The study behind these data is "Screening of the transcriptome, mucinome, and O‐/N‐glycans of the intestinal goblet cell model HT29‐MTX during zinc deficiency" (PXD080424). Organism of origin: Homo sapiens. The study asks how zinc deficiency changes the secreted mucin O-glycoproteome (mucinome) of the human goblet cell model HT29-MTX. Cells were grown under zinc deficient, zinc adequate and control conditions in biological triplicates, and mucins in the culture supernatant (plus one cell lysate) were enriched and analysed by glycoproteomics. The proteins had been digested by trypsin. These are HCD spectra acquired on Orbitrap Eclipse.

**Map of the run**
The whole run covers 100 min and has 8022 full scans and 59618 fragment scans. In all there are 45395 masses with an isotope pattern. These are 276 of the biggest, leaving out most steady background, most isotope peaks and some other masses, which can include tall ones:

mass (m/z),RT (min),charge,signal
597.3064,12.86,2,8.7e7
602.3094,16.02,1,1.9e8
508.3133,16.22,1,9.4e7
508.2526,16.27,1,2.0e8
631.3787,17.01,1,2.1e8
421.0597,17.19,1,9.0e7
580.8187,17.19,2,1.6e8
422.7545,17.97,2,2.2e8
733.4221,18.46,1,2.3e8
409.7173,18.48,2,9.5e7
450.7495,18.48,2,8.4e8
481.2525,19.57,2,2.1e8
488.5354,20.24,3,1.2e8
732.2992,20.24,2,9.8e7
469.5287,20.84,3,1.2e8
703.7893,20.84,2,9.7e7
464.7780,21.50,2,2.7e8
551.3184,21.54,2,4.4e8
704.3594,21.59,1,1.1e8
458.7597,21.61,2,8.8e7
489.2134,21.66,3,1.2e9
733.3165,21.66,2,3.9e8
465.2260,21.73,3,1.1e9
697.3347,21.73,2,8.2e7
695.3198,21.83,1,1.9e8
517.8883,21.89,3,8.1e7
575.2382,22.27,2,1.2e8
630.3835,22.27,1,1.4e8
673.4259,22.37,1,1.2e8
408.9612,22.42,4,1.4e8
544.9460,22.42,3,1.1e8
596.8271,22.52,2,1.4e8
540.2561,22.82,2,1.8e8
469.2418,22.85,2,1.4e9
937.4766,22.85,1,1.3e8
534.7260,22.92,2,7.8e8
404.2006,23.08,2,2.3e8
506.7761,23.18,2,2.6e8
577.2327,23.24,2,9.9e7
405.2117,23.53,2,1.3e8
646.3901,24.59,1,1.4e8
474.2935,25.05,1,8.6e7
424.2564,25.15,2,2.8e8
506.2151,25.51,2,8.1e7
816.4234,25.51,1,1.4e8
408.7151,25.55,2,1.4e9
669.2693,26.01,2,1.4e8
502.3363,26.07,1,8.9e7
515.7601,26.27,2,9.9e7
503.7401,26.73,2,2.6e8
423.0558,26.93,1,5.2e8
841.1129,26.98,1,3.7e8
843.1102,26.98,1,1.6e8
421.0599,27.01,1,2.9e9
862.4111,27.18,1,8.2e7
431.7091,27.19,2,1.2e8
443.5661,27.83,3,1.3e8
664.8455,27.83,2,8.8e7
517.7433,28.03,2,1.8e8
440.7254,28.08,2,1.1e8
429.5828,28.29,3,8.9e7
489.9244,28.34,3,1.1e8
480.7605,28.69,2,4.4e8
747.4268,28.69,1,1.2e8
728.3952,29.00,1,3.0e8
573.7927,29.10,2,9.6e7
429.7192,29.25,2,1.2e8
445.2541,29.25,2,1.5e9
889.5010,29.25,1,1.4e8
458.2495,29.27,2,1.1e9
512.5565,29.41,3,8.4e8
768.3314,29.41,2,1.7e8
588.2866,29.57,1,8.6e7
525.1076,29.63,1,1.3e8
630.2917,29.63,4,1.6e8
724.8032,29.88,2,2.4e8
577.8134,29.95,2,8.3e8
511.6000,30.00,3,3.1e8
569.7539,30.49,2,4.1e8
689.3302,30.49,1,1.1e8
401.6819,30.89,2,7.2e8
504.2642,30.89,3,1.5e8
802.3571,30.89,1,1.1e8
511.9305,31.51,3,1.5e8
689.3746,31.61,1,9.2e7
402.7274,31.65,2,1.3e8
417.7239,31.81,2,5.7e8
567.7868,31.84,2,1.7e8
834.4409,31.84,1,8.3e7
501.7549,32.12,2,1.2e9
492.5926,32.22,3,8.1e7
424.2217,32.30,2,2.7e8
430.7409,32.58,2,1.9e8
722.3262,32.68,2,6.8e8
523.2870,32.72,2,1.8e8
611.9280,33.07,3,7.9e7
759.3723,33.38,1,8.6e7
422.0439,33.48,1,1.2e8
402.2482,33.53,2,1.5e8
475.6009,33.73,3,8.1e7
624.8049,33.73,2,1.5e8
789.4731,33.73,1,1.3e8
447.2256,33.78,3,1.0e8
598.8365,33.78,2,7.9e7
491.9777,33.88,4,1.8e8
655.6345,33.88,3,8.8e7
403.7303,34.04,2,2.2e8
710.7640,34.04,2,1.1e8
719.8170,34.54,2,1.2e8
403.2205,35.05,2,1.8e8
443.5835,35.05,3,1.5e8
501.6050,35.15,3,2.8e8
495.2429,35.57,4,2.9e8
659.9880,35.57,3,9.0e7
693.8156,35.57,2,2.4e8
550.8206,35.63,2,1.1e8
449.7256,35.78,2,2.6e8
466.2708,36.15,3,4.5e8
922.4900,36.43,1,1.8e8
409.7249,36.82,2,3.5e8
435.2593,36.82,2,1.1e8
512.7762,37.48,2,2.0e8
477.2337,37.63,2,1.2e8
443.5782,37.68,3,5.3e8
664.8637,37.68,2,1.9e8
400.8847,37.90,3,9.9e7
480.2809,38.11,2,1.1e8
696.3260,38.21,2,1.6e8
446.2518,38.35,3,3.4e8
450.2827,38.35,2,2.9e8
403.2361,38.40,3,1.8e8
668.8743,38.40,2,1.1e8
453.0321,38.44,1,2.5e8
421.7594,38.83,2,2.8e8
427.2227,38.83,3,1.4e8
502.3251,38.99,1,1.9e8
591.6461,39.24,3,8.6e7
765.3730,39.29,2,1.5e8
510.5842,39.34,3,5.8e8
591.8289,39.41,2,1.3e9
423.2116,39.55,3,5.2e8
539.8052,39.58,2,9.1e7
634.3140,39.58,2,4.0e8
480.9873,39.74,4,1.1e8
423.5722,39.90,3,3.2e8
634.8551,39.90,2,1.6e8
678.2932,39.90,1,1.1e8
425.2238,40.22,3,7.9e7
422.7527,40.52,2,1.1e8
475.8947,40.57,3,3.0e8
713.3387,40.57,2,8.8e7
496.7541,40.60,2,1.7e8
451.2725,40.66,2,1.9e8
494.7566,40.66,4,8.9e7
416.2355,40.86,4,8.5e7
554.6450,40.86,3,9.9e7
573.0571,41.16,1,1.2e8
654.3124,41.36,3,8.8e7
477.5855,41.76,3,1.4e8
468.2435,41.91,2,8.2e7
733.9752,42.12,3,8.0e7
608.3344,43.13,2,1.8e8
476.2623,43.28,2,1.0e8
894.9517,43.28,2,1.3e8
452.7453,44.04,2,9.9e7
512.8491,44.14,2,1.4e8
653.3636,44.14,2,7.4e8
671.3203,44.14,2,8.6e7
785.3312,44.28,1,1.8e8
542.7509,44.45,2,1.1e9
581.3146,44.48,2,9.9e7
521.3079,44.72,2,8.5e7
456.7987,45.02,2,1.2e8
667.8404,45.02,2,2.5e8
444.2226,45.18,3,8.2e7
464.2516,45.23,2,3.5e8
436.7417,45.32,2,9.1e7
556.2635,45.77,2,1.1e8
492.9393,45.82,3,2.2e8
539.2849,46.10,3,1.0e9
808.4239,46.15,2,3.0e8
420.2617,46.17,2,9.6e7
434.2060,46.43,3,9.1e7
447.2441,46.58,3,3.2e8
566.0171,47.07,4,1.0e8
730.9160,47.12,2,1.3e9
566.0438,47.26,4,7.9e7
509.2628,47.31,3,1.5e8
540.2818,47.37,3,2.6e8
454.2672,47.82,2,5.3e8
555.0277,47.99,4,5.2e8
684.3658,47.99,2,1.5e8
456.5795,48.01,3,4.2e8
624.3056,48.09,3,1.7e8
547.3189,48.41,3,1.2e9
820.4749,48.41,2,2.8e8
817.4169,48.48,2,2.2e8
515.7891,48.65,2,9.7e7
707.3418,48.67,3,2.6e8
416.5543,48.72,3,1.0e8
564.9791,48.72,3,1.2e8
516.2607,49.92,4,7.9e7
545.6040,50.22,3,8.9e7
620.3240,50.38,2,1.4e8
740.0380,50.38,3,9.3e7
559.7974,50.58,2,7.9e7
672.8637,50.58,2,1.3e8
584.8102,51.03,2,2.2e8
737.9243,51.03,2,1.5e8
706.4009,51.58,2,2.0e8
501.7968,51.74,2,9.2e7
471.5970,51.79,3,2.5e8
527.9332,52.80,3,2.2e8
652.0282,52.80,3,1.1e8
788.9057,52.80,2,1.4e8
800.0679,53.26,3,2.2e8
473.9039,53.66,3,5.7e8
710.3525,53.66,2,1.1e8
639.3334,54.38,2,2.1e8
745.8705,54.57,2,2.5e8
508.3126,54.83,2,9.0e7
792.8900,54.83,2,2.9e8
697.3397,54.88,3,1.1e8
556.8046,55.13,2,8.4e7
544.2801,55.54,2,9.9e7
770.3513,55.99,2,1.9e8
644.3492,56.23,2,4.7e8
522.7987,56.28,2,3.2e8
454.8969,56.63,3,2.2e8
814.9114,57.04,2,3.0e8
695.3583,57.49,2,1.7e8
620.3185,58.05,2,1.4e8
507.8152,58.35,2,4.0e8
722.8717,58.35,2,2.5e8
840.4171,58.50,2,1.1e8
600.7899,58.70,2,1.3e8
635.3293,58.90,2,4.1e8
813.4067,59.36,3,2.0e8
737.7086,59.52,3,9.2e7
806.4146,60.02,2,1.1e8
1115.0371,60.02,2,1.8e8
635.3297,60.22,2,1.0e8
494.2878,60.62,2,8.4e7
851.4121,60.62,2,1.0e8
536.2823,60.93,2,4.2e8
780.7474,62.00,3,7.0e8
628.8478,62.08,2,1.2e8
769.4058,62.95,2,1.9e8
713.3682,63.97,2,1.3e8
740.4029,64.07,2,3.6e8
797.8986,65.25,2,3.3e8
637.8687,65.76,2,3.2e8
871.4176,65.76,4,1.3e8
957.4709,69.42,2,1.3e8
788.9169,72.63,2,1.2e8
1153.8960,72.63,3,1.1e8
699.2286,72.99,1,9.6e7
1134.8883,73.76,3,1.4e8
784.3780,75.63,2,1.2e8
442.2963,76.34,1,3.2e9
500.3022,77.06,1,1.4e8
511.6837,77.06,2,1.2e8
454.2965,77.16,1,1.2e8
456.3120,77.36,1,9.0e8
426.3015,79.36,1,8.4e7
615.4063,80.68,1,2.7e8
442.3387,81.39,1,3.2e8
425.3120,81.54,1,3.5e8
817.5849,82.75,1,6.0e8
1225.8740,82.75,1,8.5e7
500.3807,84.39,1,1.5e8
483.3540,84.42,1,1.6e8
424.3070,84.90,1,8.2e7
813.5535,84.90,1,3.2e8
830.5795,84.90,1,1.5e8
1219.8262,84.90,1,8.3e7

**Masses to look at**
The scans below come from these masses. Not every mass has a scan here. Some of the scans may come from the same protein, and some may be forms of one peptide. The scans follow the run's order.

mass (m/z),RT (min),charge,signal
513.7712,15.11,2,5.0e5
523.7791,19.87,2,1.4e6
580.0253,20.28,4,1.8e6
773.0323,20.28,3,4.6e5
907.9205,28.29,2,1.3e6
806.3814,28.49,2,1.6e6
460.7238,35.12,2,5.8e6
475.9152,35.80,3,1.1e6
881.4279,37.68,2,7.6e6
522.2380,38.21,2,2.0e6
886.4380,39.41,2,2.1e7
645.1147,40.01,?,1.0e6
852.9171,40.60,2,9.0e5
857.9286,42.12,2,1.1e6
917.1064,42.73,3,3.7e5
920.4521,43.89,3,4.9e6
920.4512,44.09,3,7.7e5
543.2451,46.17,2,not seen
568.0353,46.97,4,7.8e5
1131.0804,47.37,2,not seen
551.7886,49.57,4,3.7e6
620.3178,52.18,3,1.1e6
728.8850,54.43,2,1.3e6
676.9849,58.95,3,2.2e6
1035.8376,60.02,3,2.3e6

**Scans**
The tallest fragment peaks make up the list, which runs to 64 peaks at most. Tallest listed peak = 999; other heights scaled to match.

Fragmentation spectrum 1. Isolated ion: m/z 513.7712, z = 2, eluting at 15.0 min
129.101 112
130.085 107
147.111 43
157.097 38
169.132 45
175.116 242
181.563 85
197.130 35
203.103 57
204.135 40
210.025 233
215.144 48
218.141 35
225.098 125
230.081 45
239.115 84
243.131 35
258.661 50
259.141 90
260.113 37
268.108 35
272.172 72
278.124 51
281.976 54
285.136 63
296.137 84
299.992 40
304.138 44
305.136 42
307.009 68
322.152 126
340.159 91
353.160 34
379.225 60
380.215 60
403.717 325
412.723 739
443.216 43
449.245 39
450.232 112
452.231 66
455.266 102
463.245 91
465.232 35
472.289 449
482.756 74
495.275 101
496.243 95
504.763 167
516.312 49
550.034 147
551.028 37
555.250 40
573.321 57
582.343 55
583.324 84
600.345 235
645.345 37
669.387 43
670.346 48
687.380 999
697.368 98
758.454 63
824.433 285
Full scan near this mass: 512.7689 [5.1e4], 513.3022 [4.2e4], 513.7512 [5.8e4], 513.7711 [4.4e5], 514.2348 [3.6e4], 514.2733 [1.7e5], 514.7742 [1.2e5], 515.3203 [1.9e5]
Putative IDs: {"TTHSQPVTR": "99%"}
Source protein: Mucin-5AC (MUC5AC, P98088)
Peak labels: {"175.116": "y1", "472.289": "y4", "600.345": "y5", "687.380": "y6", "824.433": "y7", "412.723": "y7++", "463.245": "y8++", "203.103": "b2", "340.159": "b3", "555.250": "b5", "259.141": "y2-NH3", "455.266": "y4-NH3", "582.343": "y5-H2O", "583.324": "y5-NH3", "670.346": "y6-NH3", "403.717": "y7-H2O++", "322.152": "b3-H2O", "504.763": "precursor-H2O++", "225.098": "internal HS", "239.115": "internal TH"}

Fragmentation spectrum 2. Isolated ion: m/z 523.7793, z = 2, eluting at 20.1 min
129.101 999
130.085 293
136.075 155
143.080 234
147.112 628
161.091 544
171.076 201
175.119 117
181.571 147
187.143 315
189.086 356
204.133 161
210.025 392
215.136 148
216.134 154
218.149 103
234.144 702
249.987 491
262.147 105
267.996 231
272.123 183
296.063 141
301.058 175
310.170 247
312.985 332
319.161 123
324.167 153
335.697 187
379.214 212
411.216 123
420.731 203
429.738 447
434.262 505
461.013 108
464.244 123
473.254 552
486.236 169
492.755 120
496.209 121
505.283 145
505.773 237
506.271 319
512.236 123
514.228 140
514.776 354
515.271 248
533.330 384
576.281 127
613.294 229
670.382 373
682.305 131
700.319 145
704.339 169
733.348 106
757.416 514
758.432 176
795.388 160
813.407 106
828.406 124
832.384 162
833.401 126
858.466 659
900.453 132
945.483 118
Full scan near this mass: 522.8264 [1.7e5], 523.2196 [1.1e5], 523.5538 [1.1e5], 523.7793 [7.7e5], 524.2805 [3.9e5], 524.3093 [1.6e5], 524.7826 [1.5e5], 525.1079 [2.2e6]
Putative IDs: {"TSTSHVSISK": "99%"}
Source protein: Mucin-5AC (MUC5AC, P98088)
Peak labels: {"147.112": "y1", "234.144": "y2", "434.262": "y4", "533.330": "y5", "670.382": "y6", "335.697": "y6++", "757.416": "y7", "379.214": "y7++", "858.466": "y8", "429.738": "y8++", "945.483": "y9", "473.254": "y9++", "189.086": "b2", "514.228": "b5", "613.294": "b6", "700.319": "b7", "813.407": "b8", "900.453": "b9", "129.101": "y1-H2O", "130.085": "y1-NH3", "216.134": "y2-H2O", "420.731": "y8-H2O++", "464.244": "y9-H2O++", "171.076": "b2-H2O", "272.123": "b3-H2O", "496.209": "b5-H2O", "682.305": "b7-H2O", "795.388": "b8-H2O", "161.091": "a2", "514.776": "precursor-H2O++", "515.271": "precursor-NH3++", "324.167": "internal SHV"}

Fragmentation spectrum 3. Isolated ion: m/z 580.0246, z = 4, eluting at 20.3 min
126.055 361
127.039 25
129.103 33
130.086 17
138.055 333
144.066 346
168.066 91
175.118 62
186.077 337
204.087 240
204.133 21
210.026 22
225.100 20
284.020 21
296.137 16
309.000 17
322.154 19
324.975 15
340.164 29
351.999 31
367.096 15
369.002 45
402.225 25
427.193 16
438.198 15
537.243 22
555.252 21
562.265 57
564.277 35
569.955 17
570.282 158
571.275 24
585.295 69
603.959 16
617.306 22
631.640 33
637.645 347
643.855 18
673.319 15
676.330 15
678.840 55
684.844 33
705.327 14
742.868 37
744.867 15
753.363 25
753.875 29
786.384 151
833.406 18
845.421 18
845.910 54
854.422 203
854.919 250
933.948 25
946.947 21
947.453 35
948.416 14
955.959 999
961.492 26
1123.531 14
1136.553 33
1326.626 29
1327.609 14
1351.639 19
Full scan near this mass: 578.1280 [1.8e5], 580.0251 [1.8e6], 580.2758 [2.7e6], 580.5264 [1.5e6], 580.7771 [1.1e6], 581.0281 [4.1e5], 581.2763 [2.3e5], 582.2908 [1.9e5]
Putative IDs: {"TTHSQPVTRDC[+57.0215]HLR with O-linked sugar of composition HexNAc3 (+609.238 Da); the site is not settled": "90%"}
Source protein: Mucin-5AC (MUC5AC, P98088)
Peak labels: {"175.118": "y1", "585.295": "y4", "684.844": "y11++", "753.363": "y12++", "340.164": "b3", "427.193": "b4", "555.252": "b5", "1123.531": "b10", "1136.553": "y9-NH3", "1351.639": "y11-NH3", "676.330": "y11-NH3++", "744.867": "y12-NH3++", "322.154": "b3-H2O", "537.243": "b5-H2O", "138.055": "ox HexNAc fragment", "144.066": "ox HexNAc fragment", "168.066": "ox HexNAc-2H2O", "186.077": "ox HexNAc-H2O", "204.087": "ox HexNAc", "569.955": "Y0+++", "637.645": "Y1+++", "854.422": "Y0++", "955.959": "Y1++", "225.100": "internal HS", "854.919": "Y0++ iso1"}

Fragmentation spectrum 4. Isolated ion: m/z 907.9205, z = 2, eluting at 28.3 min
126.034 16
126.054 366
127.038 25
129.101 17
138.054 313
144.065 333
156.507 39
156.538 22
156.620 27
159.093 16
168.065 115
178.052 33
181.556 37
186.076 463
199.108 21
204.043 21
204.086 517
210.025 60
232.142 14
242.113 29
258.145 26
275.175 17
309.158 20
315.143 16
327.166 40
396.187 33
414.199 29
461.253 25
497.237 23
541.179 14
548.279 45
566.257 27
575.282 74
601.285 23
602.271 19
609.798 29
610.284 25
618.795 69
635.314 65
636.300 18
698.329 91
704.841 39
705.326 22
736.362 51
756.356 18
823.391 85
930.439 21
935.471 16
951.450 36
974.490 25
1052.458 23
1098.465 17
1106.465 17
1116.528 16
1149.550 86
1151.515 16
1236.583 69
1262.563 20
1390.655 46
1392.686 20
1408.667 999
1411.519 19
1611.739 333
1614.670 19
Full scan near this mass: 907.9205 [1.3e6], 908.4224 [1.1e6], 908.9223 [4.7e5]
Putative IDs: {"ATSPTQSTSSWQK and O-linked sugar of composition HexNAc2 (+406.159 Da), position not fixed by the fragments": "90%"}
Source protein: Mucin-5AC (MUC5AC, P98088)
Peak labels: {"275.175": "y2", "461.253": "y3", "548.279": "y4", "635.314": "y5", "736.362": "y6", "823.391": "y7", "951.450": "y8", "1149.550": "y10", "575.282": "y10++", "1236.583": "y11", "618.795": "y11++", "1262.563": "b12", "129.101": "y1-H2O", "258.145": "y2-NH3", "610.284": "y11-NH3++", "242.113": "b3-H2O", "756.356": "b8-H2O", "138.054": "ox HexNAc fragment", "144.065": "ox HexNAc fragment", "168.065": "ox HexNAc-2H2O", "186.076": "ox HexNAc-H2O", "204.086": "ox HexNAc", "704.841": "Y0++", "1408.667": "Y0", "1611.739": "Y1", "199.108": "internal PT", "309.158": "internal PTQ-H2O", "315.143": "internal WQ", "327.166": "internal PTQ", "414.199": "internal SPTQ", "159.093": "immonium W"}

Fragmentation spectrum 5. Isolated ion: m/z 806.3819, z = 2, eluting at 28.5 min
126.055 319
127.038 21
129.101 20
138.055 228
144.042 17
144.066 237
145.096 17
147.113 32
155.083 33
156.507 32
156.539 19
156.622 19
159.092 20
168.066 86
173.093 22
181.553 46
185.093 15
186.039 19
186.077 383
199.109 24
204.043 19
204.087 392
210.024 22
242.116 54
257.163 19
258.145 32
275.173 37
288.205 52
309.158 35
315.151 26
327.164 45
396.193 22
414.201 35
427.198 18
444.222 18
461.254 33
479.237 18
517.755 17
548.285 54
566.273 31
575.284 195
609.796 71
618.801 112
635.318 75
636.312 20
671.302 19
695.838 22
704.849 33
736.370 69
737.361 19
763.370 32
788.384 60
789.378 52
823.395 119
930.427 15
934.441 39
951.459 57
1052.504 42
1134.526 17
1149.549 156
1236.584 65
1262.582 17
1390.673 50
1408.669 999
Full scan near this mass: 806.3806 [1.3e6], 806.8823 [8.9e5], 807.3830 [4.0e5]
Putative IDs: {"ATSPTQSTSSWQK with O-linked sugar of composition HexNAc1 (+203.079 Da); the site is not settled": "90%"}
Source protein: Mucin-5AC (MUC5AC, P98088)
Peak labels: {"147.113": "y1", "275.173": "y2", "461.254": "y3", "548.285": "y4", "635.318": "y5", "736.370": "y6", "823.395": "y7", "951.459": "y8", "1052.504": "y9", "1149.549": "y10", "575.284": "y10++", "1236.584": "y11", "618.801": "y11++", "173.093": "b2", "1134.526": "b11", "1262.582": "b12", "129.101": "y1-H2O", "257.163": "y2-H2O", "258.145": "y2-NH3", "444.222": "y3-NH3", "934.441": "y8-NH3", "517.755": "y9-H2O++", "566.273": "y10-H2O++", "609.796": "y11-H2O++", "155.083": "b2-H2O", "242.116": "b3-H2O", "930.427": "b10-H2O", "145.096": "a2", "138.055": "ox HexNAc fragment", "144.066": "ox HexNAc fragment", "168.066": "ox HexNAc-2H2O", "186.077": "ox HexNAc-H2O", "204.087": "ox HexNAc", "704.849": "Y0++", "1408.669": "Y0", "185.093": "internal SP", "199.109": "internal PT", "414.201": "internal SPTQ", "159.092": "immonium W"}

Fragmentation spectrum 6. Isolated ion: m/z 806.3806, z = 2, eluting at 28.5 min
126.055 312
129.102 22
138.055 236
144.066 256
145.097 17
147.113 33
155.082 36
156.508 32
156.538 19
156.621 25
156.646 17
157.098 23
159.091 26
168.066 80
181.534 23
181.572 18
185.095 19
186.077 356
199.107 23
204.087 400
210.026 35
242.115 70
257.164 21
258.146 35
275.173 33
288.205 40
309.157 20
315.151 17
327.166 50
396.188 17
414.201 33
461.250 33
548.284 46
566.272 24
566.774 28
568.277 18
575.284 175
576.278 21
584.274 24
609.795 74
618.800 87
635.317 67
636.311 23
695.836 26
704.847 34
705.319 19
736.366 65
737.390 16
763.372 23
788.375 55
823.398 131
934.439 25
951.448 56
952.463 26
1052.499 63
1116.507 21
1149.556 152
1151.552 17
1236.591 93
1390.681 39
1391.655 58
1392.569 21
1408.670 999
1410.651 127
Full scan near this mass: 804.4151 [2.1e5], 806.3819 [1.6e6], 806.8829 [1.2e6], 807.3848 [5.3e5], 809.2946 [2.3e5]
Putative IDs: {"ATSPTQSTSSWQK, carrying O-linked sugar of composition HexNAc1 (+203.079 Da) at an undetermined site": "90%"}
Source protein: Mucin-5AC (MUC5AC, P98088)
Peak labels: {"147.113": "y1", "275.173": "y2", "461.250": "y3", "548.284": "y4", "635.317": "y5", "736.366": "y6", "823.398": "y7", "951.448": "y8", "1052.499": "y9", "1149.556": "y10", "575.284": "y10++", "1236.591": "y11", "618.800": "y11++", "129.102": "y1-H2O", "257.164": "y2-H2O", "258.146": "y2-NH3", "934.439": "y8-NH3", "566.272": "y10-H2O++", "566.774": "y10-NH3++", "609.795": "y11-H2O++", "155.082": "b2-H2O", "242.115": "b3-H2O", "568.277": "b6-H2O", "1116.507": "b11-H2O", "145.097": "a2", "138.055": "ox HexNAc fragment", "144.066": "ox HexNAc fragment", "168.066": "ox HexNAc-2H2O", "186.077": "ox HexNAc-H2O", "204.087": "ox HexNAc", "704.847": "Y0++", "1408.670": "Y0", "157.098": "internal SP-CO", "185.095": "internal SP", "199.107": "internal PT", "309.157": "internal PTQ-H2O", "327.166": "internal PTQ", "414.201": "internal SPTQ", "159.091": "immonium W"}

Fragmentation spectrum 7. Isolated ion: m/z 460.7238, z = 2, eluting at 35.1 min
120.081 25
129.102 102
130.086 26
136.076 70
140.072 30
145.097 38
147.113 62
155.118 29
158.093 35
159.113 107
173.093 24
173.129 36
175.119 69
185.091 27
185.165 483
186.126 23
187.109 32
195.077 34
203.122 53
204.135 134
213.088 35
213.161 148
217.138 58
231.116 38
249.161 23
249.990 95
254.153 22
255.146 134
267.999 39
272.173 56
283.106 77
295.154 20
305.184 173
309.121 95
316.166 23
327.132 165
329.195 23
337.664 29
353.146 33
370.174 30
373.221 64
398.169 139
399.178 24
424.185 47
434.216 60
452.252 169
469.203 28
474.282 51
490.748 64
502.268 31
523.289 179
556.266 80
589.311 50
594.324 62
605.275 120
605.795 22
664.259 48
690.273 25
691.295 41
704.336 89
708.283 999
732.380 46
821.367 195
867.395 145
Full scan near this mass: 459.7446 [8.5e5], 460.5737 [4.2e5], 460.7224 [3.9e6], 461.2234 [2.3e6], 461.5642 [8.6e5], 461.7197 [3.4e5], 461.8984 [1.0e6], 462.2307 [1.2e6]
Putative IDs: {"VLCCETPR": "99%"}
Source protein: Mucin-5AC (MUC5AC, P98088)
Peak labels: {"175.119": "y1", "272.173": "y2", "373.221": "y3", "502.268": "y4", "605.275": "y5", "708.283": "y6", "821.367": "y7", "213.161": "b2", "158.093": "y1-NH3", "255.146": "y2-NH3", "690.273": "y6-H2O", "185.165": "a2"}

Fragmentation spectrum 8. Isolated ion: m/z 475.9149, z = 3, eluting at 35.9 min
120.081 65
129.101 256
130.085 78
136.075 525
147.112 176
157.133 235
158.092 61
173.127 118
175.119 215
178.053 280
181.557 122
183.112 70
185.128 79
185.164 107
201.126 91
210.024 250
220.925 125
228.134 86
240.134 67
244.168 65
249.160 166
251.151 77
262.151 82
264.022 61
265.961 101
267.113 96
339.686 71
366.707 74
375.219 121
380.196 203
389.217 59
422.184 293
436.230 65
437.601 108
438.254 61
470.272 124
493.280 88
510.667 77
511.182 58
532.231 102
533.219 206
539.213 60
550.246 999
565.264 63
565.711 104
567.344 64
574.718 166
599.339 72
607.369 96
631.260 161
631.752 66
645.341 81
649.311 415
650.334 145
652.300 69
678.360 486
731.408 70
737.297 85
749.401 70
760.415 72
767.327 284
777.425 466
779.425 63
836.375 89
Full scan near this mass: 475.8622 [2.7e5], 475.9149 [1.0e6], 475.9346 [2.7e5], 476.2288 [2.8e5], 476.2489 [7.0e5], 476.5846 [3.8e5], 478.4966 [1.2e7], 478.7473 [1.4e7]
Putative IDs: {"IEHLGQVVQC[+57.0215]SR": "99%"}
Source protein: Mucin-5AC (MUC5AC, P98088)
Peak labels: {"175.119": "y1", "262.151": "y2", "422.184": "y3", "550.246": "y4", "649.311": "y5", "380.196": "b3", "493.280": "b4", "678.360": "b6", "339.686": "b6++", "777.425": "b7", "389.217": "b7++", "158.092": "y1-NH3", "532.231": "y4-H2O", "533.219": "y4-NH3", "267.113": "y4-NH3++", "436.230": "internal HLGQ"}

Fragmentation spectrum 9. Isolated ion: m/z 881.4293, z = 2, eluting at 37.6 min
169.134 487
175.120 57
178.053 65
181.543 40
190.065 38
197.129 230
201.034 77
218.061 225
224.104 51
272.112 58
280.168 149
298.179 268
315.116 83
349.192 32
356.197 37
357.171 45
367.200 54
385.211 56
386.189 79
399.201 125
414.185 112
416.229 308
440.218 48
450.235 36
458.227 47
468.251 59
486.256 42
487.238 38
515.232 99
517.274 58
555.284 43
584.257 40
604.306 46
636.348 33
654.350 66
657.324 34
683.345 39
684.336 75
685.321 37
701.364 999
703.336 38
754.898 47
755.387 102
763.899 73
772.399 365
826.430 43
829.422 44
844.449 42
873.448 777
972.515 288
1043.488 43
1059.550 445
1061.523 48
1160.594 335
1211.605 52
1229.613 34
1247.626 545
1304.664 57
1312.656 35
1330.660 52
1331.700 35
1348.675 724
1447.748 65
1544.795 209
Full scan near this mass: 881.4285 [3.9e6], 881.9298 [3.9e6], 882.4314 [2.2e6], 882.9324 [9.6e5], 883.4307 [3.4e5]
Putative IDs: {"GC[+57.0215]PVTSTSVTAPSTPSGR": "99%"}
Source protein: Mucin-5AC (MUC5AC, P98088)
Peak labels: {"175.120": "y1", "416.229": "y4", "517.274": "y5", "604.306": "y6", "701.364": "y7", "772.399": "y8", "873.448": "y9", "972.515": "y10", "1059.550": "y11", "1160.594": "y12", "1247.626": "y13", "1348.675": "y14", "1447.748": "y15", "1544.795": "y16", "218.061": "b2", "315.116": "b3", "414.185": "b4", "515.232": "b5", "399.201": "y4-NH3", "683.345": "y7-H2O", "684.336": "y7-NH3", "1229.613": "y13-H2O", "1330.660": "y14-H2O", "763.899": "y16-H2O++", "584.257": "b6-H2O", "1043.488": "b11-H2O", "190.065": "a2", "386.189": "a4", "487.238": "a5", "169.134": "internal PV-CO", "197.129": "internal PV", "280.168": "internal PVT-H2O", "298.179": "internal PVT", "385.211": "internal PVTS", "486.256": "internal PVTST"}

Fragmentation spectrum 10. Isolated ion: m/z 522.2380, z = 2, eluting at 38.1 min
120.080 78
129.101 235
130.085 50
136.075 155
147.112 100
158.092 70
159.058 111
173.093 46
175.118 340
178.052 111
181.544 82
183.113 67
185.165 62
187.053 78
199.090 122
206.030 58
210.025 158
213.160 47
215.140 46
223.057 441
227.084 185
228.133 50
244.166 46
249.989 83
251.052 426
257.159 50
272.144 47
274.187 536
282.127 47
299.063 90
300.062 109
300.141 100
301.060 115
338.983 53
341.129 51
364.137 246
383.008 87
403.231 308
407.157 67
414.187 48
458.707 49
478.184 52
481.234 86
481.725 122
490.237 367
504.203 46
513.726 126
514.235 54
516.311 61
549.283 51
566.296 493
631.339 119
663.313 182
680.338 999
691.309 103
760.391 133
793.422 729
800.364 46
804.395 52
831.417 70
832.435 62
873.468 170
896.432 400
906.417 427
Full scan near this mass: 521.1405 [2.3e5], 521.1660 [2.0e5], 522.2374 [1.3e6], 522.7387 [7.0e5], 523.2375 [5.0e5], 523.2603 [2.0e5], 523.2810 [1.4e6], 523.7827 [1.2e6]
Putative IDs: {"M[+15.9949]CLNYEVR": "99%"}
Source protein: Mucin-5AC (MUC5AC, P98088)
Peak labels: {"175.118": "y1", "274.187": "y2", "403.231": "y3", "566.296": "y4", "680.338": "y5", "793.422": "y6", "896.432": "y7", "251.052": "b2", "364.137": "b3", "478.184": "b4", "158.092": "y1-NH3", "257.159": "y2-NH3", "663.313": "y5-NH3", "187.053": "b2-CH4SO", "300.141": "b3-CH4SO", "223.057": "a2", "490.237": "precursor-CH4SO++", "513.726": "precursor-NH3++", "228.133": "internal LN", "407.157": "internal NYE", "136.075": "immonium Y"}

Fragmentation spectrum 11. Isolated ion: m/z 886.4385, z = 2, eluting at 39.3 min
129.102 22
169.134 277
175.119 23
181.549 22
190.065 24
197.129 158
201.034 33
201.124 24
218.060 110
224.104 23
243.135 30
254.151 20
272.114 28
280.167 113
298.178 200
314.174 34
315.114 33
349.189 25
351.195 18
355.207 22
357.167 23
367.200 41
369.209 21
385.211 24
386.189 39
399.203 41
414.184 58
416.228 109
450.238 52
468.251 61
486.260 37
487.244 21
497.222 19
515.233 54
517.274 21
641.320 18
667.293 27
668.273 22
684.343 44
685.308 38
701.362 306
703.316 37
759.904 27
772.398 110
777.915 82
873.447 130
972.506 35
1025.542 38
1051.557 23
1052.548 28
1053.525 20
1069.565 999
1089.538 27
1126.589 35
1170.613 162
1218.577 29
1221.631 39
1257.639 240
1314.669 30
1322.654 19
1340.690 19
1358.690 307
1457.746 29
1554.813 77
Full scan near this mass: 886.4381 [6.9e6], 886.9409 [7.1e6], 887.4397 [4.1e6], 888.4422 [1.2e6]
Putative IDs: {"GC[+57.0215]PVTSTPVTAPSTPSGR": "99%"}
Source protein: Mucin-5AC (MUC5AC, P98088)
Peak labels: {"175.119": "y1", "416.228": "y4", "517.274": "y5", "701.362": "y7", "772.398": "y8", "873.447": "y9", "972.506": "y10", "1069.565": "y11", "1170.613": "y12", "1257.639": "y13", "1358.690": "y14", "1457.746": "y15", "1554.813": "y16", "777.915": "y16++", "218.060": "b2", "315.114": "b3", "414.184": "b4", "515.233": "b5", "703.316": "b7", "399.203": "y4-NH3", "684.343": "y7-NH3", "1051.557": "y11-H2O", "1052.548": "y11-NH3", "1340.690": "y14-H2O", "497.222": "b5-H2O", "685.308": "b7-H2O", "190.065": "a2", "386.189": "a4", "169.134": "internal PV-CO", "197.129": "internal PV", "201.124": "internal VT", "280.167": "internal PVT-H2O", "298.178": "internal PVT", "385.211": "internal PVTS", "486.260": "internal PVTST"}
Likely co-fragmented peptide: LEALKEGGGSLAEYHAK, 2+, precursor 886.96. Ions: b2 243.135, b3 314.174, y3 355.207, y11 1089.538, y12 1218.577

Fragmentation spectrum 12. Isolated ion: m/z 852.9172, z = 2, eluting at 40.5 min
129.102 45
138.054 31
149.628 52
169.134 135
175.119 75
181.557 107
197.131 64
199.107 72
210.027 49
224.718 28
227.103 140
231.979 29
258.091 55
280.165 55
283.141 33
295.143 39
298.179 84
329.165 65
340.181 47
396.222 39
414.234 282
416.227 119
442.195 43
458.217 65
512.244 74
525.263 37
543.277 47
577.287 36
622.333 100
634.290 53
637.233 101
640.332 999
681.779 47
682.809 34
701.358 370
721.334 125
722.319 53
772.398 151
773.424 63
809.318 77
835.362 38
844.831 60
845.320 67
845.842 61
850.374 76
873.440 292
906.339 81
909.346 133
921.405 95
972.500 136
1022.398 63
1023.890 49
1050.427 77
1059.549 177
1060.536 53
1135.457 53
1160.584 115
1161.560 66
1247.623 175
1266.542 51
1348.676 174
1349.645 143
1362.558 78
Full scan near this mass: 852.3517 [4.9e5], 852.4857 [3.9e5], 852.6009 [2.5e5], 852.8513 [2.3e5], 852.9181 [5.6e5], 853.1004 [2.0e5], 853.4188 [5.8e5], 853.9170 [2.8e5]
Against scan 9, this peptide measures about 57.02 Da lighter. The peaks in common include that scan's y7, y8, y9, y10, y11, y12, y13 and y14. Moved by the same mass: scan 9's b3 to 258.091 (b2 here).
Putative IDs: {"C[+57.0215]PVTSTSVTAPSTPSGR": "99%"}
Source protein: Mucin-5AC (MUC5AC, P98088)
Peak labels: {"175.119": "y1", "416.227": "y4", "701.358": "y7", "772.398": "y8", "873.440": "y9", "972.500": "y10", "1059.549": "y11", "1160.584": "y12", "1247.623": "y13", "1348.676": "y14", "258.091": "b2", "329.165": "a3", "280.165": "internal PVT-H2O", "298.179": "internal PVT"}

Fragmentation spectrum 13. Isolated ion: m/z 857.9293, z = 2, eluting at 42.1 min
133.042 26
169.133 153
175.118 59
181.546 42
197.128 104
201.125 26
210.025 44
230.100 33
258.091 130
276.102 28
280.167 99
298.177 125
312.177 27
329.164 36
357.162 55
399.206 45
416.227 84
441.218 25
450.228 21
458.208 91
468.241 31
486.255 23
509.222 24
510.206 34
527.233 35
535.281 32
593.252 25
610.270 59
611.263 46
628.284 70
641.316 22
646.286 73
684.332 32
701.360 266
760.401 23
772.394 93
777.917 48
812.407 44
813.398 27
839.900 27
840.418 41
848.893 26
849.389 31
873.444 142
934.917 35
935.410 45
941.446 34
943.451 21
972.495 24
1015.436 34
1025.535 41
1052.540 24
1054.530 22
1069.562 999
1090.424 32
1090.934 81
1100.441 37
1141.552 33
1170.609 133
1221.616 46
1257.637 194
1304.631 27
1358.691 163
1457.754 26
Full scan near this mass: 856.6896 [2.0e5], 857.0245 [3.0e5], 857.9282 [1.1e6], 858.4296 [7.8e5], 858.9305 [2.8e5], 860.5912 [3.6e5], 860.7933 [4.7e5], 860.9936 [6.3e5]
Relative to scan 11, the neutral mass is about 57.02 Da lighter. Recurring here: that scan's y9, y10, y11, y12, y13, y14, y15 and y16++. Shifted by that mass: that scan's b3 to 258.091 (b2 here), b4 to 357.162 (b3 here), b5 to 458.208 (b4 here), b7 to 646.286 (b6 here).
Putative IDs: {"C[+57.0215]PVTSTPVTAPSTPSGR": "99%"}
Source protein: Mucin-5AC (MUC5AC, P98088)
Peak labels: {"175.118": "y1", "416.227": "y4", "701.360": "y7", "772.394": "y8", "873.444": "y9", "972.495": "y10", "1069.562": "y11", "535.281": "y11++", "1170.609": "y12", "1257.637": "y13", "1358.691": "y14", "1457.754": "y15", "777.917": "y16++", "258.091": "b2", "357.162": "b3", "458.208": "b4", "646.286": "b6", "943.451": "b9", "399.206": "y4-NH3", "684.332": "y7-NH3", "1052.540": "y11-NH3", "527.233": "b5-H2O", "628.284": "b6-H2O", "133.042": "a1", "329.164": "a3", "169.133": "internal PV-CO", "197.128": "internal PV", "201.125": "internal VT", "280.167": "internal PVT-H2O", "298.177": "internal PVT", "486.255": "internal PVTST"}

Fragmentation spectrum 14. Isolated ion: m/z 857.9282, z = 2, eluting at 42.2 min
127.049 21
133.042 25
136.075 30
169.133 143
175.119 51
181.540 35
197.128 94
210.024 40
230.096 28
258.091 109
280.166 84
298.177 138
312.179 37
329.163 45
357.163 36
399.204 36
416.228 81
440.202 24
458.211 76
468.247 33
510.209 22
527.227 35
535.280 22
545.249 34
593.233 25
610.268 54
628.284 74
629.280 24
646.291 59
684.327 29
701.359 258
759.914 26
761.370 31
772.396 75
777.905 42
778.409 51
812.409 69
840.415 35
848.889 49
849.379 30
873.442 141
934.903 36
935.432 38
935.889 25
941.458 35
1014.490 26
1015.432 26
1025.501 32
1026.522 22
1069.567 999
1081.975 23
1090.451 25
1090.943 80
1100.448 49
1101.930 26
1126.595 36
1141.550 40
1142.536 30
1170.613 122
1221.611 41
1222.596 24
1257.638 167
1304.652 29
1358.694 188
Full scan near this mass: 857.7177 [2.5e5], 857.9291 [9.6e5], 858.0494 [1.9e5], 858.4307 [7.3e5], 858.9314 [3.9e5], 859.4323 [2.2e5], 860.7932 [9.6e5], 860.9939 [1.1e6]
Same precursor as scan 13 and at about the same time. The peaks in common include scan 13's y8, y9, y11, y11++, y12, y13, y14 and y16++.
Putative IDs: {"C[+57.0215]PVTSTPVTAPSTPSGR": "99%"}
Source protein: Mucin-5AC (MUC5AC, P98088)
Peak labels: {"175.119": "y1", "416.228": "y4", "701.359": "y7", "772.396": "y8", "873.442": "y9", "1069.567": "y11", "535.280": "y11++", "1170.613": "y12", "1257.638": "y13", "1358.694": "y14", "777.905": "y16++", "258.091": "b2", "357.163": "b3", "458.211": "b4", "545.249": "b5", "646.291": "b6", "1014.490": "b10", "399.204": "y4-NH3", "684.327": "y7-NH3", "440.202": "b4-H2O", "527.227": "b5-H2O", "628.284": "b6-H2O", "133.042": "a1", "230.096": "a2", "329.163": "a3", "169.133": "internal PV-CO", "197.128": "internal PV", "280.166": "internal PVT-H2O", "298.177": "internal PVT", "778.409": "y16++ iso1"}

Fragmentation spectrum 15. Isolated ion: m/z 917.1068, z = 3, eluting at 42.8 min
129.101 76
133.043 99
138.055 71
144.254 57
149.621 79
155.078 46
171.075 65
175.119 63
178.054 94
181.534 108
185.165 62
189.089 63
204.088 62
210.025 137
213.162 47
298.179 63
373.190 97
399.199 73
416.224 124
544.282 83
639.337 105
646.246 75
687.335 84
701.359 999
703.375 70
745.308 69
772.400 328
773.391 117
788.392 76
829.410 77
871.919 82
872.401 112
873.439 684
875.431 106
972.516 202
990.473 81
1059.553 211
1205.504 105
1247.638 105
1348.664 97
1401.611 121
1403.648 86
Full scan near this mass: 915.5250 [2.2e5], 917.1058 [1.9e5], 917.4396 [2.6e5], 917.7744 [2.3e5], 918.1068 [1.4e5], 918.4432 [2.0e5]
Compared with scan 9, this peptide measures about 987.45 Da heavier. Shared peaks include that scan's y4, y7, y8, y9, y10, y11, y13 and y14. Moved by the same mass: that scan's b2 to 1205.504 (b10 here), b4 to 1401.611 (b12 here).
Putative IDs: {"VLC[+57.0215]C[+57.0215]ETPKGC[+57.0215]PVTSTSVTAPSTPSGR": "90%"}
Source protein: Mucin-5AC (MUC5AC, P98088)
Peak labels: {"175.119": "y1", "416.224": "y4", "701.359": "y7", "772.400": "y8", "873.439": "y9", "972.516": "y10", "1059.553": "y11", "1247.638": "y13", "1348.664": "y14", "213.162": "b2", "373.190": "b3", "1205.504": "b10", "1401.611": "b12", "399.199": "y4-NH3", "745.308": "b6-H2O", "185.165": "a2", "171.075": "internal TS-H2O", "189.089": "internal TS", "298.179": "internal PVT", "133.043": "immonium C(cam)"}

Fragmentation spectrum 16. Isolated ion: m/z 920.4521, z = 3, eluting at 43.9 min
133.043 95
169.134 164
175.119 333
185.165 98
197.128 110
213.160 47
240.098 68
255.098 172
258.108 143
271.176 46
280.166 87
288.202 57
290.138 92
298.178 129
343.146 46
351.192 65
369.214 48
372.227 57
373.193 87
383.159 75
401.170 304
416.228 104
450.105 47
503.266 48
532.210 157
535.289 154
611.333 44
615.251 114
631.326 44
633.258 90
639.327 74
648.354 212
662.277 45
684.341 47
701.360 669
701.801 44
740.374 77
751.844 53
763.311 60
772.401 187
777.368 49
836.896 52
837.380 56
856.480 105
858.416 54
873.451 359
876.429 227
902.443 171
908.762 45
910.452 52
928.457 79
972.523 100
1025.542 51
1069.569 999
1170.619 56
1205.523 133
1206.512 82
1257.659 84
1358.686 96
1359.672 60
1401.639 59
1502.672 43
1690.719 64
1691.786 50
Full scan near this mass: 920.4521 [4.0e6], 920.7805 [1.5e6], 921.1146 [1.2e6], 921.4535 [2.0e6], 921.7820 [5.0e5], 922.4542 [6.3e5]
Relative to scan 11, this peptide measures about 987.47 Da heavier. The peaks in common include that scan's y7, y8, y9, y10, y11, y12, y13 and y14. Shifted by that mass: scan 11's b2 to 1205.523 (b10 here), b4 to 1401.639 (b12 here).
Putative IDs: {"VLC[+57.0215]C[+57.0215]ETPKGC[+57.0215]PVTSTPVTAPSTPSGR": "90%"}
Source protein: Mucin-5AC (MUC5AC, P98088)
Peak labels: {"175.119": "y1", "416.228": "y4", "701.360": "y7", "772.401": "y8", "873.451": "y9", "972.523": "y10", "1069.569": "y11", "535.289": "y11++", "1170.619": "y12", "1257.659": "y13", "1358.686": "y14", "213.160": "b2", "373.193": "b3", "662.277": "b5", "763.311": "b6", "1205.523": "b10", "1401.639": "b12", "1502.672": "b13", "751.844": "b13++", "684.341": "y7-NH3", "836.896": "b15-H2O++", "837.380": "b15-NH3++", "185.165": "a2", "169.134": "internal PV-CO", "197.128": "internal PV", "280.166": "internal PVT-H2O", "290.138": "internal TST", "298.178": "internal PVT", "369.214": "internal PVTA", "639.327": "internal PKGC[+57.0215]PV", "133.043": "immonium C(cam)"}

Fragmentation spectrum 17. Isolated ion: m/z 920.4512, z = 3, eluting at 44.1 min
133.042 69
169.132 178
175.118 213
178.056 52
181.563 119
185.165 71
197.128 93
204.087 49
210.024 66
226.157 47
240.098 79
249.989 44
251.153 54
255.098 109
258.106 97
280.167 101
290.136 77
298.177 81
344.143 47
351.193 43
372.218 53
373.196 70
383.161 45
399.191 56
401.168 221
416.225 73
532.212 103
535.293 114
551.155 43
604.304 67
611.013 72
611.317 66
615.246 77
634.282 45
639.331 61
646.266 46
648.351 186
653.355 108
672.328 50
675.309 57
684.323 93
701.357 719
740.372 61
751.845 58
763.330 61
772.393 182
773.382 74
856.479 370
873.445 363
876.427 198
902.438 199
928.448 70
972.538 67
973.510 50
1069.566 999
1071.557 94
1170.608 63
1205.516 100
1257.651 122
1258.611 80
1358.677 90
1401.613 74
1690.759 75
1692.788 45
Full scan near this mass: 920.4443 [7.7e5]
Same precursor as scan 16 and at about the same time. Recurring here: that scan's y7, y8, y9, y11, y11++, y12, y13 and y14.
Putative IDs: {"VLC[+57.0215]C[+57.0215]ETPKGC[+57.0215]PVTSTPVTAPSTPSGR": "90%"}
Source protein: Mucin-5AC (MUC5AC, P98088)
Peak labels: {"175.118": "y1", "416.225": "y4", "604.304": "y6", "701.357": "y7", "772.393": "y8", "873.445": "y9", "1069.566": "y11", "535.293": "y11++", "1170.608": "y12", "1257.651": "y13", "1358.677": "y14", "373.196": "b3", "1205.516": "b10", "1401.613": "b12", "751.845": "b13++", "1690.759": "b15", "399.191": "y4-NH3", "684.323": "y7-NH3", "185.165": "a2", "169.132": "internal PV-CO", "197.128": "internal PV", "226.157": "internal PK", "280.167": "internal PVT-H2O", "290.136": "internal TST", "298.177": "internal PVT", "551.155": "internal C[+57.0215]C[+57.0215]ET", "639.331": "internal PKGC[+57.0215]PV", "133.042": "immonium C(cam)"}

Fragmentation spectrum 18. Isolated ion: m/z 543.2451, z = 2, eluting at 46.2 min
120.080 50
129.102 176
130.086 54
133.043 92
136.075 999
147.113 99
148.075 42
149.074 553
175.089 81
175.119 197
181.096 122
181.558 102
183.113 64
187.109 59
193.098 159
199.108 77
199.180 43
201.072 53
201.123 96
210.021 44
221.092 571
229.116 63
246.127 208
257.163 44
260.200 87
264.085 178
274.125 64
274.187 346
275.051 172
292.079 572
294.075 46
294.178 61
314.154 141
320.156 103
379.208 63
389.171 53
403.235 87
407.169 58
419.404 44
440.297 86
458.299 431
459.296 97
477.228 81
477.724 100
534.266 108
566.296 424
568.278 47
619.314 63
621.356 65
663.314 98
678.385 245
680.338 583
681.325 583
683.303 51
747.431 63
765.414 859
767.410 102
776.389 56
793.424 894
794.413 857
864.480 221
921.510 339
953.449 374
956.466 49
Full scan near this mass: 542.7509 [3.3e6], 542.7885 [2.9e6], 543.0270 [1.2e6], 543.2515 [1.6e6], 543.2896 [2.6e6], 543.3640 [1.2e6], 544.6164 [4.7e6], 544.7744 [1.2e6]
Putative IDs: {"MC[+57.0215]LNYEVR via the M+1 peak": "45%", "MC[+57.0215]LN[+0.9840]YEVR": "40%"}
Either deamidation, or the instrument picked a heavier isotope.
Source protein: Mucin-5AC (MUC5AC, P98088)
Peak labels under the best match: {"175.119": "y1", "274.187": "y2", "403.235": "y3", "566.296": "y4", "680.338": "y5", "793.424": "y6", "953.449": "y7", "477.228": "y7++", "292.079": "b2", "257.163": "y2-NH3", "663.314": "y5-NH3", "776.389": "y6-NH3", "264.085": "a2", "133.043": "immonium C(cam)", "136.075": "immonium Y"}

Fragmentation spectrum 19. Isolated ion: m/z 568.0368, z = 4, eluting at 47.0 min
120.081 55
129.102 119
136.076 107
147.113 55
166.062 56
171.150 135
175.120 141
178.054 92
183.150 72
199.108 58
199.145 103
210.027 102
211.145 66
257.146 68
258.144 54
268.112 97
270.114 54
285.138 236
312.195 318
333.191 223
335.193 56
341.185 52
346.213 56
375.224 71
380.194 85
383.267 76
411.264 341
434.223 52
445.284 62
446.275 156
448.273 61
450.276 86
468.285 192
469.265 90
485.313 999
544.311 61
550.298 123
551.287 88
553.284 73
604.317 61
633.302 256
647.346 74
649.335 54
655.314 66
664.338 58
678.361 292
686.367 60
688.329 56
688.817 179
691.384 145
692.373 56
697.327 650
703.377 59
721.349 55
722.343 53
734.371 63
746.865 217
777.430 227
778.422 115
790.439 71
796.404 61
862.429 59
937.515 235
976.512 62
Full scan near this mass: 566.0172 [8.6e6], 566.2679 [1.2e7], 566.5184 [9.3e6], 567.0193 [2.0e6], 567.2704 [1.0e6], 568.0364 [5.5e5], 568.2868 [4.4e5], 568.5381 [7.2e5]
Relative to scan 8, the neutral mass is about 843.40 Da heavier. Shared peaks include scan 8's b3, b6, b7 and y1.
Putative IDs: {"IEHLGQVVQC[+57.0215]SREEGLVC[+57.0215]R": "99%"}
Source protein: Mucin-5AC (MUC5AC, P98088)
Peak labels: {"175.120": "y1", "434.223": "y3", "604.317": "y5", "862.429": "y7", "553.284": "y9++", "633.302": "y10++", "697.327": "y11++", "746.865": "y12++", "796.404": "y13++", "380.194": "b3", "550.298": "b5", "678.361": "b6", "777.430": "b7", "688.329": "y11-H2O++", "688.817": "y11-NH3++"}

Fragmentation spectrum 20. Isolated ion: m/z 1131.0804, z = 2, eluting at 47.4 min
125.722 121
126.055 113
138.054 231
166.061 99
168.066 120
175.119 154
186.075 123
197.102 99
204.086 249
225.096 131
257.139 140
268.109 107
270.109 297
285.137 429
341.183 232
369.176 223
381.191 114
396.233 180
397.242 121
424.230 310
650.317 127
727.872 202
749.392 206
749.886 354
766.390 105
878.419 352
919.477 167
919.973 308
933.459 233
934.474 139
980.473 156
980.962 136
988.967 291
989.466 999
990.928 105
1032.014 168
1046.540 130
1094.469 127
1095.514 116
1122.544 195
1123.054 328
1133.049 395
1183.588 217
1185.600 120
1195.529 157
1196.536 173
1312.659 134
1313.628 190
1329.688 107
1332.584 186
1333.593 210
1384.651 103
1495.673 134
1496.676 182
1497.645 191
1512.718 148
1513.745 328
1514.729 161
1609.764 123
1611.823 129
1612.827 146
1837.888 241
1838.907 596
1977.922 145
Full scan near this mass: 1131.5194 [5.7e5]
Putative IDs: {"AKSHPEVSIEHLGQVVQC[+57.0215]SR": "90%"}
Source protein: Mucin-5AC (MUC5AC, P98088)
Peak labels: {"175.119": "y1", "933.459": "y8", "1046.540": "y9", "1183.588": "y10", "1312.659": "y11", "1611.823": "y14", "1837.888": "y16", "919.477": "y16++", "424.230": "b4", "650.317": "b6", "749.392": "b7", "1612.827": "b15", "396.233": "a4", "1122.544": "precursor-NH3++", "919.973": "y16++ iso1", "1123.054": "precursor-NH3++ iso1"}

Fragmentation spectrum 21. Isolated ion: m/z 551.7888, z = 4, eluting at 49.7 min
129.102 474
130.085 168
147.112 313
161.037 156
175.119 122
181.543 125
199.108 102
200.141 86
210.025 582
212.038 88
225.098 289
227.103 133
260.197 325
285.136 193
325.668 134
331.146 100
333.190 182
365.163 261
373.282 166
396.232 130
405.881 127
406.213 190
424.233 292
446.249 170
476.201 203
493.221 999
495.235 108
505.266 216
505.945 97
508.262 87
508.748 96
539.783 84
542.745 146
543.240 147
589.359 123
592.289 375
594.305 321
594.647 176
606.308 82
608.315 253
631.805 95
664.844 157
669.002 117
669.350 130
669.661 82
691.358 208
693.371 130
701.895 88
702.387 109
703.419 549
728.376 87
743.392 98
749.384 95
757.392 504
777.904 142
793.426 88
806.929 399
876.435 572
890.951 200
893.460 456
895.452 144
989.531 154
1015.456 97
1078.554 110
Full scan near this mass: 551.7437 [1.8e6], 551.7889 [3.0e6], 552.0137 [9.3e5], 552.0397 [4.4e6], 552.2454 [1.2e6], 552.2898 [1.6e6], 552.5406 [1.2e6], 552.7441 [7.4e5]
Against scan 20, this peptide measures about 57.02 Da lighter. Shared peaks include that scan's b4, b7 and y1. Moved by the same mass, divided by the ion's charge: scan 20's y8 to 876.435, y9 to 989.531, y16++ to 890.951.
Putative IDs: {"AKSHPEVSIEHLGQVVQCSR": "99%"}
Source protein: Mucin-5AC (MUC5AC, P98088)
Peak labels: {"175.119": "y1", "365.163": "y3", "493.221": "y4", "592.289": "y5", "691.358": "y6", "876.435": "y8", "989.531": "y9", "728.376": "y13++", "777.904": "y14++", "890.951": "y16++", "594.305": "y16+++", "669.002": "y18+++", "200.141": "b2", "424.233": "b4", "325.668": "b6++", "749.384": "b7", "1078.554": "b10", "539.783": "b10++", "608.315": "b11++", "405.881": "b11+++", "664.844": "b12++", "693.371": "b13++", "757.392": "b14++", "505.266": "b14+++", "806.929": "b15++", "476.201": "y4-NH3", "406.213": "b4-H2O", "199.108": "internal PE-CO", "225.098": "internal SH", "227.103": "internal PE", "331.146": "internal VQC"}

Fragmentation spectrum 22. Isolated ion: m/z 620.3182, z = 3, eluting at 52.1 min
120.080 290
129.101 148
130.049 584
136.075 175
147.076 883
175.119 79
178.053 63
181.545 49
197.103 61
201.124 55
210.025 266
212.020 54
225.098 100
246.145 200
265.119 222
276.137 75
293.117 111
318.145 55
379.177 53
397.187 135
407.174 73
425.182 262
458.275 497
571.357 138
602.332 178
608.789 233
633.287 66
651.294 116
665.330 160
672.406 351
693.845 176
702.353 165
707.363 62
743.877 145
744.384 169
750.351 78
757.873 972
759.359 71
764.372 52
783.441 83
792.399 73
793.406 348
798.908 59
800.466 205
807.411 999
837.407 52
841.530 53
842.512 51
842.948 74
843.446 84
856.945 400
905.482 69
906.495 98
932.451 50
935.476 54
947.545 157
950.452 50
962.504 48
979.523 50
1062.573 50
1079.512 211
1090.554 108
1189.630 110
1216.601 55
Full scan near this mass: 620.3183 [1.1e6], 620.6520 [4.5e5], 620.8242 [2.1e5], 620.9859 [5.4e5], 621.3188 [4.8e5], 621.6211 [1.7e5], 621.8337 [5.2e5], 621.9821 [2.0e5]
Putative IDs: {"AESHPEVSIEHLGQVVQ": "99%"}
Source protein: Mucin-5AC (MUC5AC, P98088)
Peak labels: {"147.076": "y1", "246.145": "y2", "425.182": "b4", "750.351": "b7", "950.452": "b9", "1079.512": "b10", "608.789": "b11++", "665.330": "b12++", "693.845": "b13++", "757.873": "b14++", "807.411": "b15++", "856.945": "b16++", "130.049": "y1-NH3", "407.174": "b4-H2O", "932.451": "b9-H2O", "798.908": "b15-NH3++", "397.187": "a4", "201.124": "internal SI"}

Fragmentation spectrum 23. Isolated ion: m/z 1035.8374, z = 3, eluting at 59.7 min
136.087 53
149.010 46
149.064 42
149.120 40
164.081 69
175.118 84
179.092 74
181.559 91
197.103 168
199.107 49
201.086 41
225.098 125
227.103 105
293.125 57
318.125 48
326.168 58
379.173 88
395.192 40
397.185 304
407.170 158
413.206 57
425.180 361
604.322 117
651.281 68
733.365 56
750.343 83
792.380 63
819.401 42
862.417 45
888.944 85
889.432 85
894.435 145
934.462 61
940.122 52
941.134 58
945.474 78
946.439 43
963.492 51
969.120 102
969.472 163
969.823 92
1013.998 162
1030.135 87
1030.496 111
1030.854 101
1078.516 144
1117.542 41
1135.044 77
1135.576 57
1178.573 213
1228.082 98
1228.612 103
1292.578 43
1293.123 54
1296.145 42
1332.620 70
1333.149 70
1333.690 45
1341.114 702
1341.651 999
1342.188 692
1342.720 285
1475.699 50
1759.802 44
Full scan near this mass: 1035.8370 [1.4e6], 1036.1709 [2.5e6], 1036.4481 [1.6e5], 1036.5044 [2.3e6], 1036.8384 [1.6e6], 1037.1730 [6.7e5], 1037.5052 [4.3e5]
Relative to scan 19, the neutral mass is about 836.37 Da heavier. The peaks in common include scan 19's y1, y5 and y7.
Putative IDs: {"AESHPEVSIEHLGQVVQC[+57.0215]SREEGLVC[+57.0215]R": "99%"}
Source protein: Mucin-5AC (MUC5AC, P98088)
Peak labels: {"175.118": "y1", "604.322": "y5", "733.365": "y6", "862.417": "y7", "945.474": "y16++", "1013.998": "y17++", "1078.516": "y18++", "1135.044": "y19++", "1178.573": "y20++", "940.122": "y24+++", "201.086": "b2", "425.180": "b4", "651.281": "b6", "750.343": "b7", "318.125": "y2-NH3", "1475.699": "y12-NH3", "1759.802": "y15-NH3", "407.170": "b4-H2O", "397.185": "a4", "326.168": "internal PEV"}

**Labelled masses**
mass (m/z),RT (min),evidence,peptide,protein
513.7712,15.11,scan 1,TTHSQPVTR,MUC5AC
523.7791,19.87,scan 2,TSTSHVSISK,MUC5AC
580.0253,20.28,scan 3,"TTHSQPVTRDC[+57.0215]HLR, carrying O-linked sugar of composition HexNAc3 (+609.238 Da) at an undetermined site",MUC5AC
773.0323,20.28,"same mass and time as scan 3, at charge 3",TTHSQPVTRDC[+57.0215]HLR with O-linked sugar of composition HexNAc3 (+609.238 Da) (unlocalised),MUC5AC
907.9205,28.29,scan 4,ATSPTQSTSSWQK with O-linked sugar of composition HexNAc2 (+406.159 Da); the site is not settled,MUC5AC
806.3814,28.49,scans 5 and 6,ATSPTQSTSSWQK + O-linked sugar of composition HexNAc1 (+203.079 Da) (site open),MUC5AC
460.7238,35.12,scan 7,VLCCETPR,MUC5AC
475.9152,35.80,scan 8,IEHLGQVVQC[+57.0215]SR,MUC5AC
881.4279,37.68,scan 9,GC[+57.0215]PVTSTSVTAPSTPSGR,MUC5AC
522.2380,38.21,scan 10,M[+15.9949]CLNYEVR,MUC5AC
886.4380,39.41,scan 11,GC[+57.0215]PVTSTPVTAPSTPSGR,MUC5AC
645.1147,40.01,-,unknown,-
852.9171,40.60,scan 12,C[+57.0215]PVTSTSVTAPSTPSGR,MUC5AC
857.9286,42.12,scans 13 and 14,C[+57.0215]PVTSTPVTAPSTPSGR,MUC5AC
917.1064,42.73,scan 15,VLC[+57.0215]C[+57.0215]ETPKGC[+57.0215]PVTSTSVTAPSTPSGR,MUC5AC
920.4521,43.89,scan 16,VLC[+57.0215]C[+57.0215]ETPKGC[+57.0215]PVTSTPVTAPSTPSGR,MUC5AC
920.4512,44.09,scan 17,VLC[+57.0215]C[+57.0215]ETPKGC[+57.0215]PVTSTPVTAPSTPSGR,MUC5AC
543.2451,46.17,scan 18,MC[+57.0215]LNYEVR via the M+1 peak (uncertain),MUC5AC
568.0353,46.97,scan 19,IEHLGQVVQC[+57.0215]SREEGLVC[+57.0215]R,MUC5AC
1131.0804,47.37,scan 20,AKSHPEVSIEHLGQVVQC[+57.0215]SR,MUC5AC
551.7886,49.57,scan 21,AKSHPEVSIEHLGQVVQCSR,MUC5AC
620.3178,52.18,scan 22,AESHPEVSIEHLGQVVQ,MUC5AC
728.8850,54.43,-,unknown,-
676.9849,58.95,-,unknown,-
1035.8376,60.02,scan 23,AESHPEVSIEHLGQVVQC[+57.0215]SREEGLVC[+57.0215]R,MUC5AC

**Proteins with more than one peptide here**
- Scans 1, 2, 3, 4, 5, 6, 7, 8, 9, 10, 11, 12, 13, 14, 15, 16, 17, 18, 19, 20, 21, 22 and 23: 17 peptides of Mucin-5AC (MUC5AC, P98088). These scans cover residues 1794-1820, 1830-1845, 2211-2249, 3202-3225, 3273-3299 and 3615-3640 of its 5654 residues.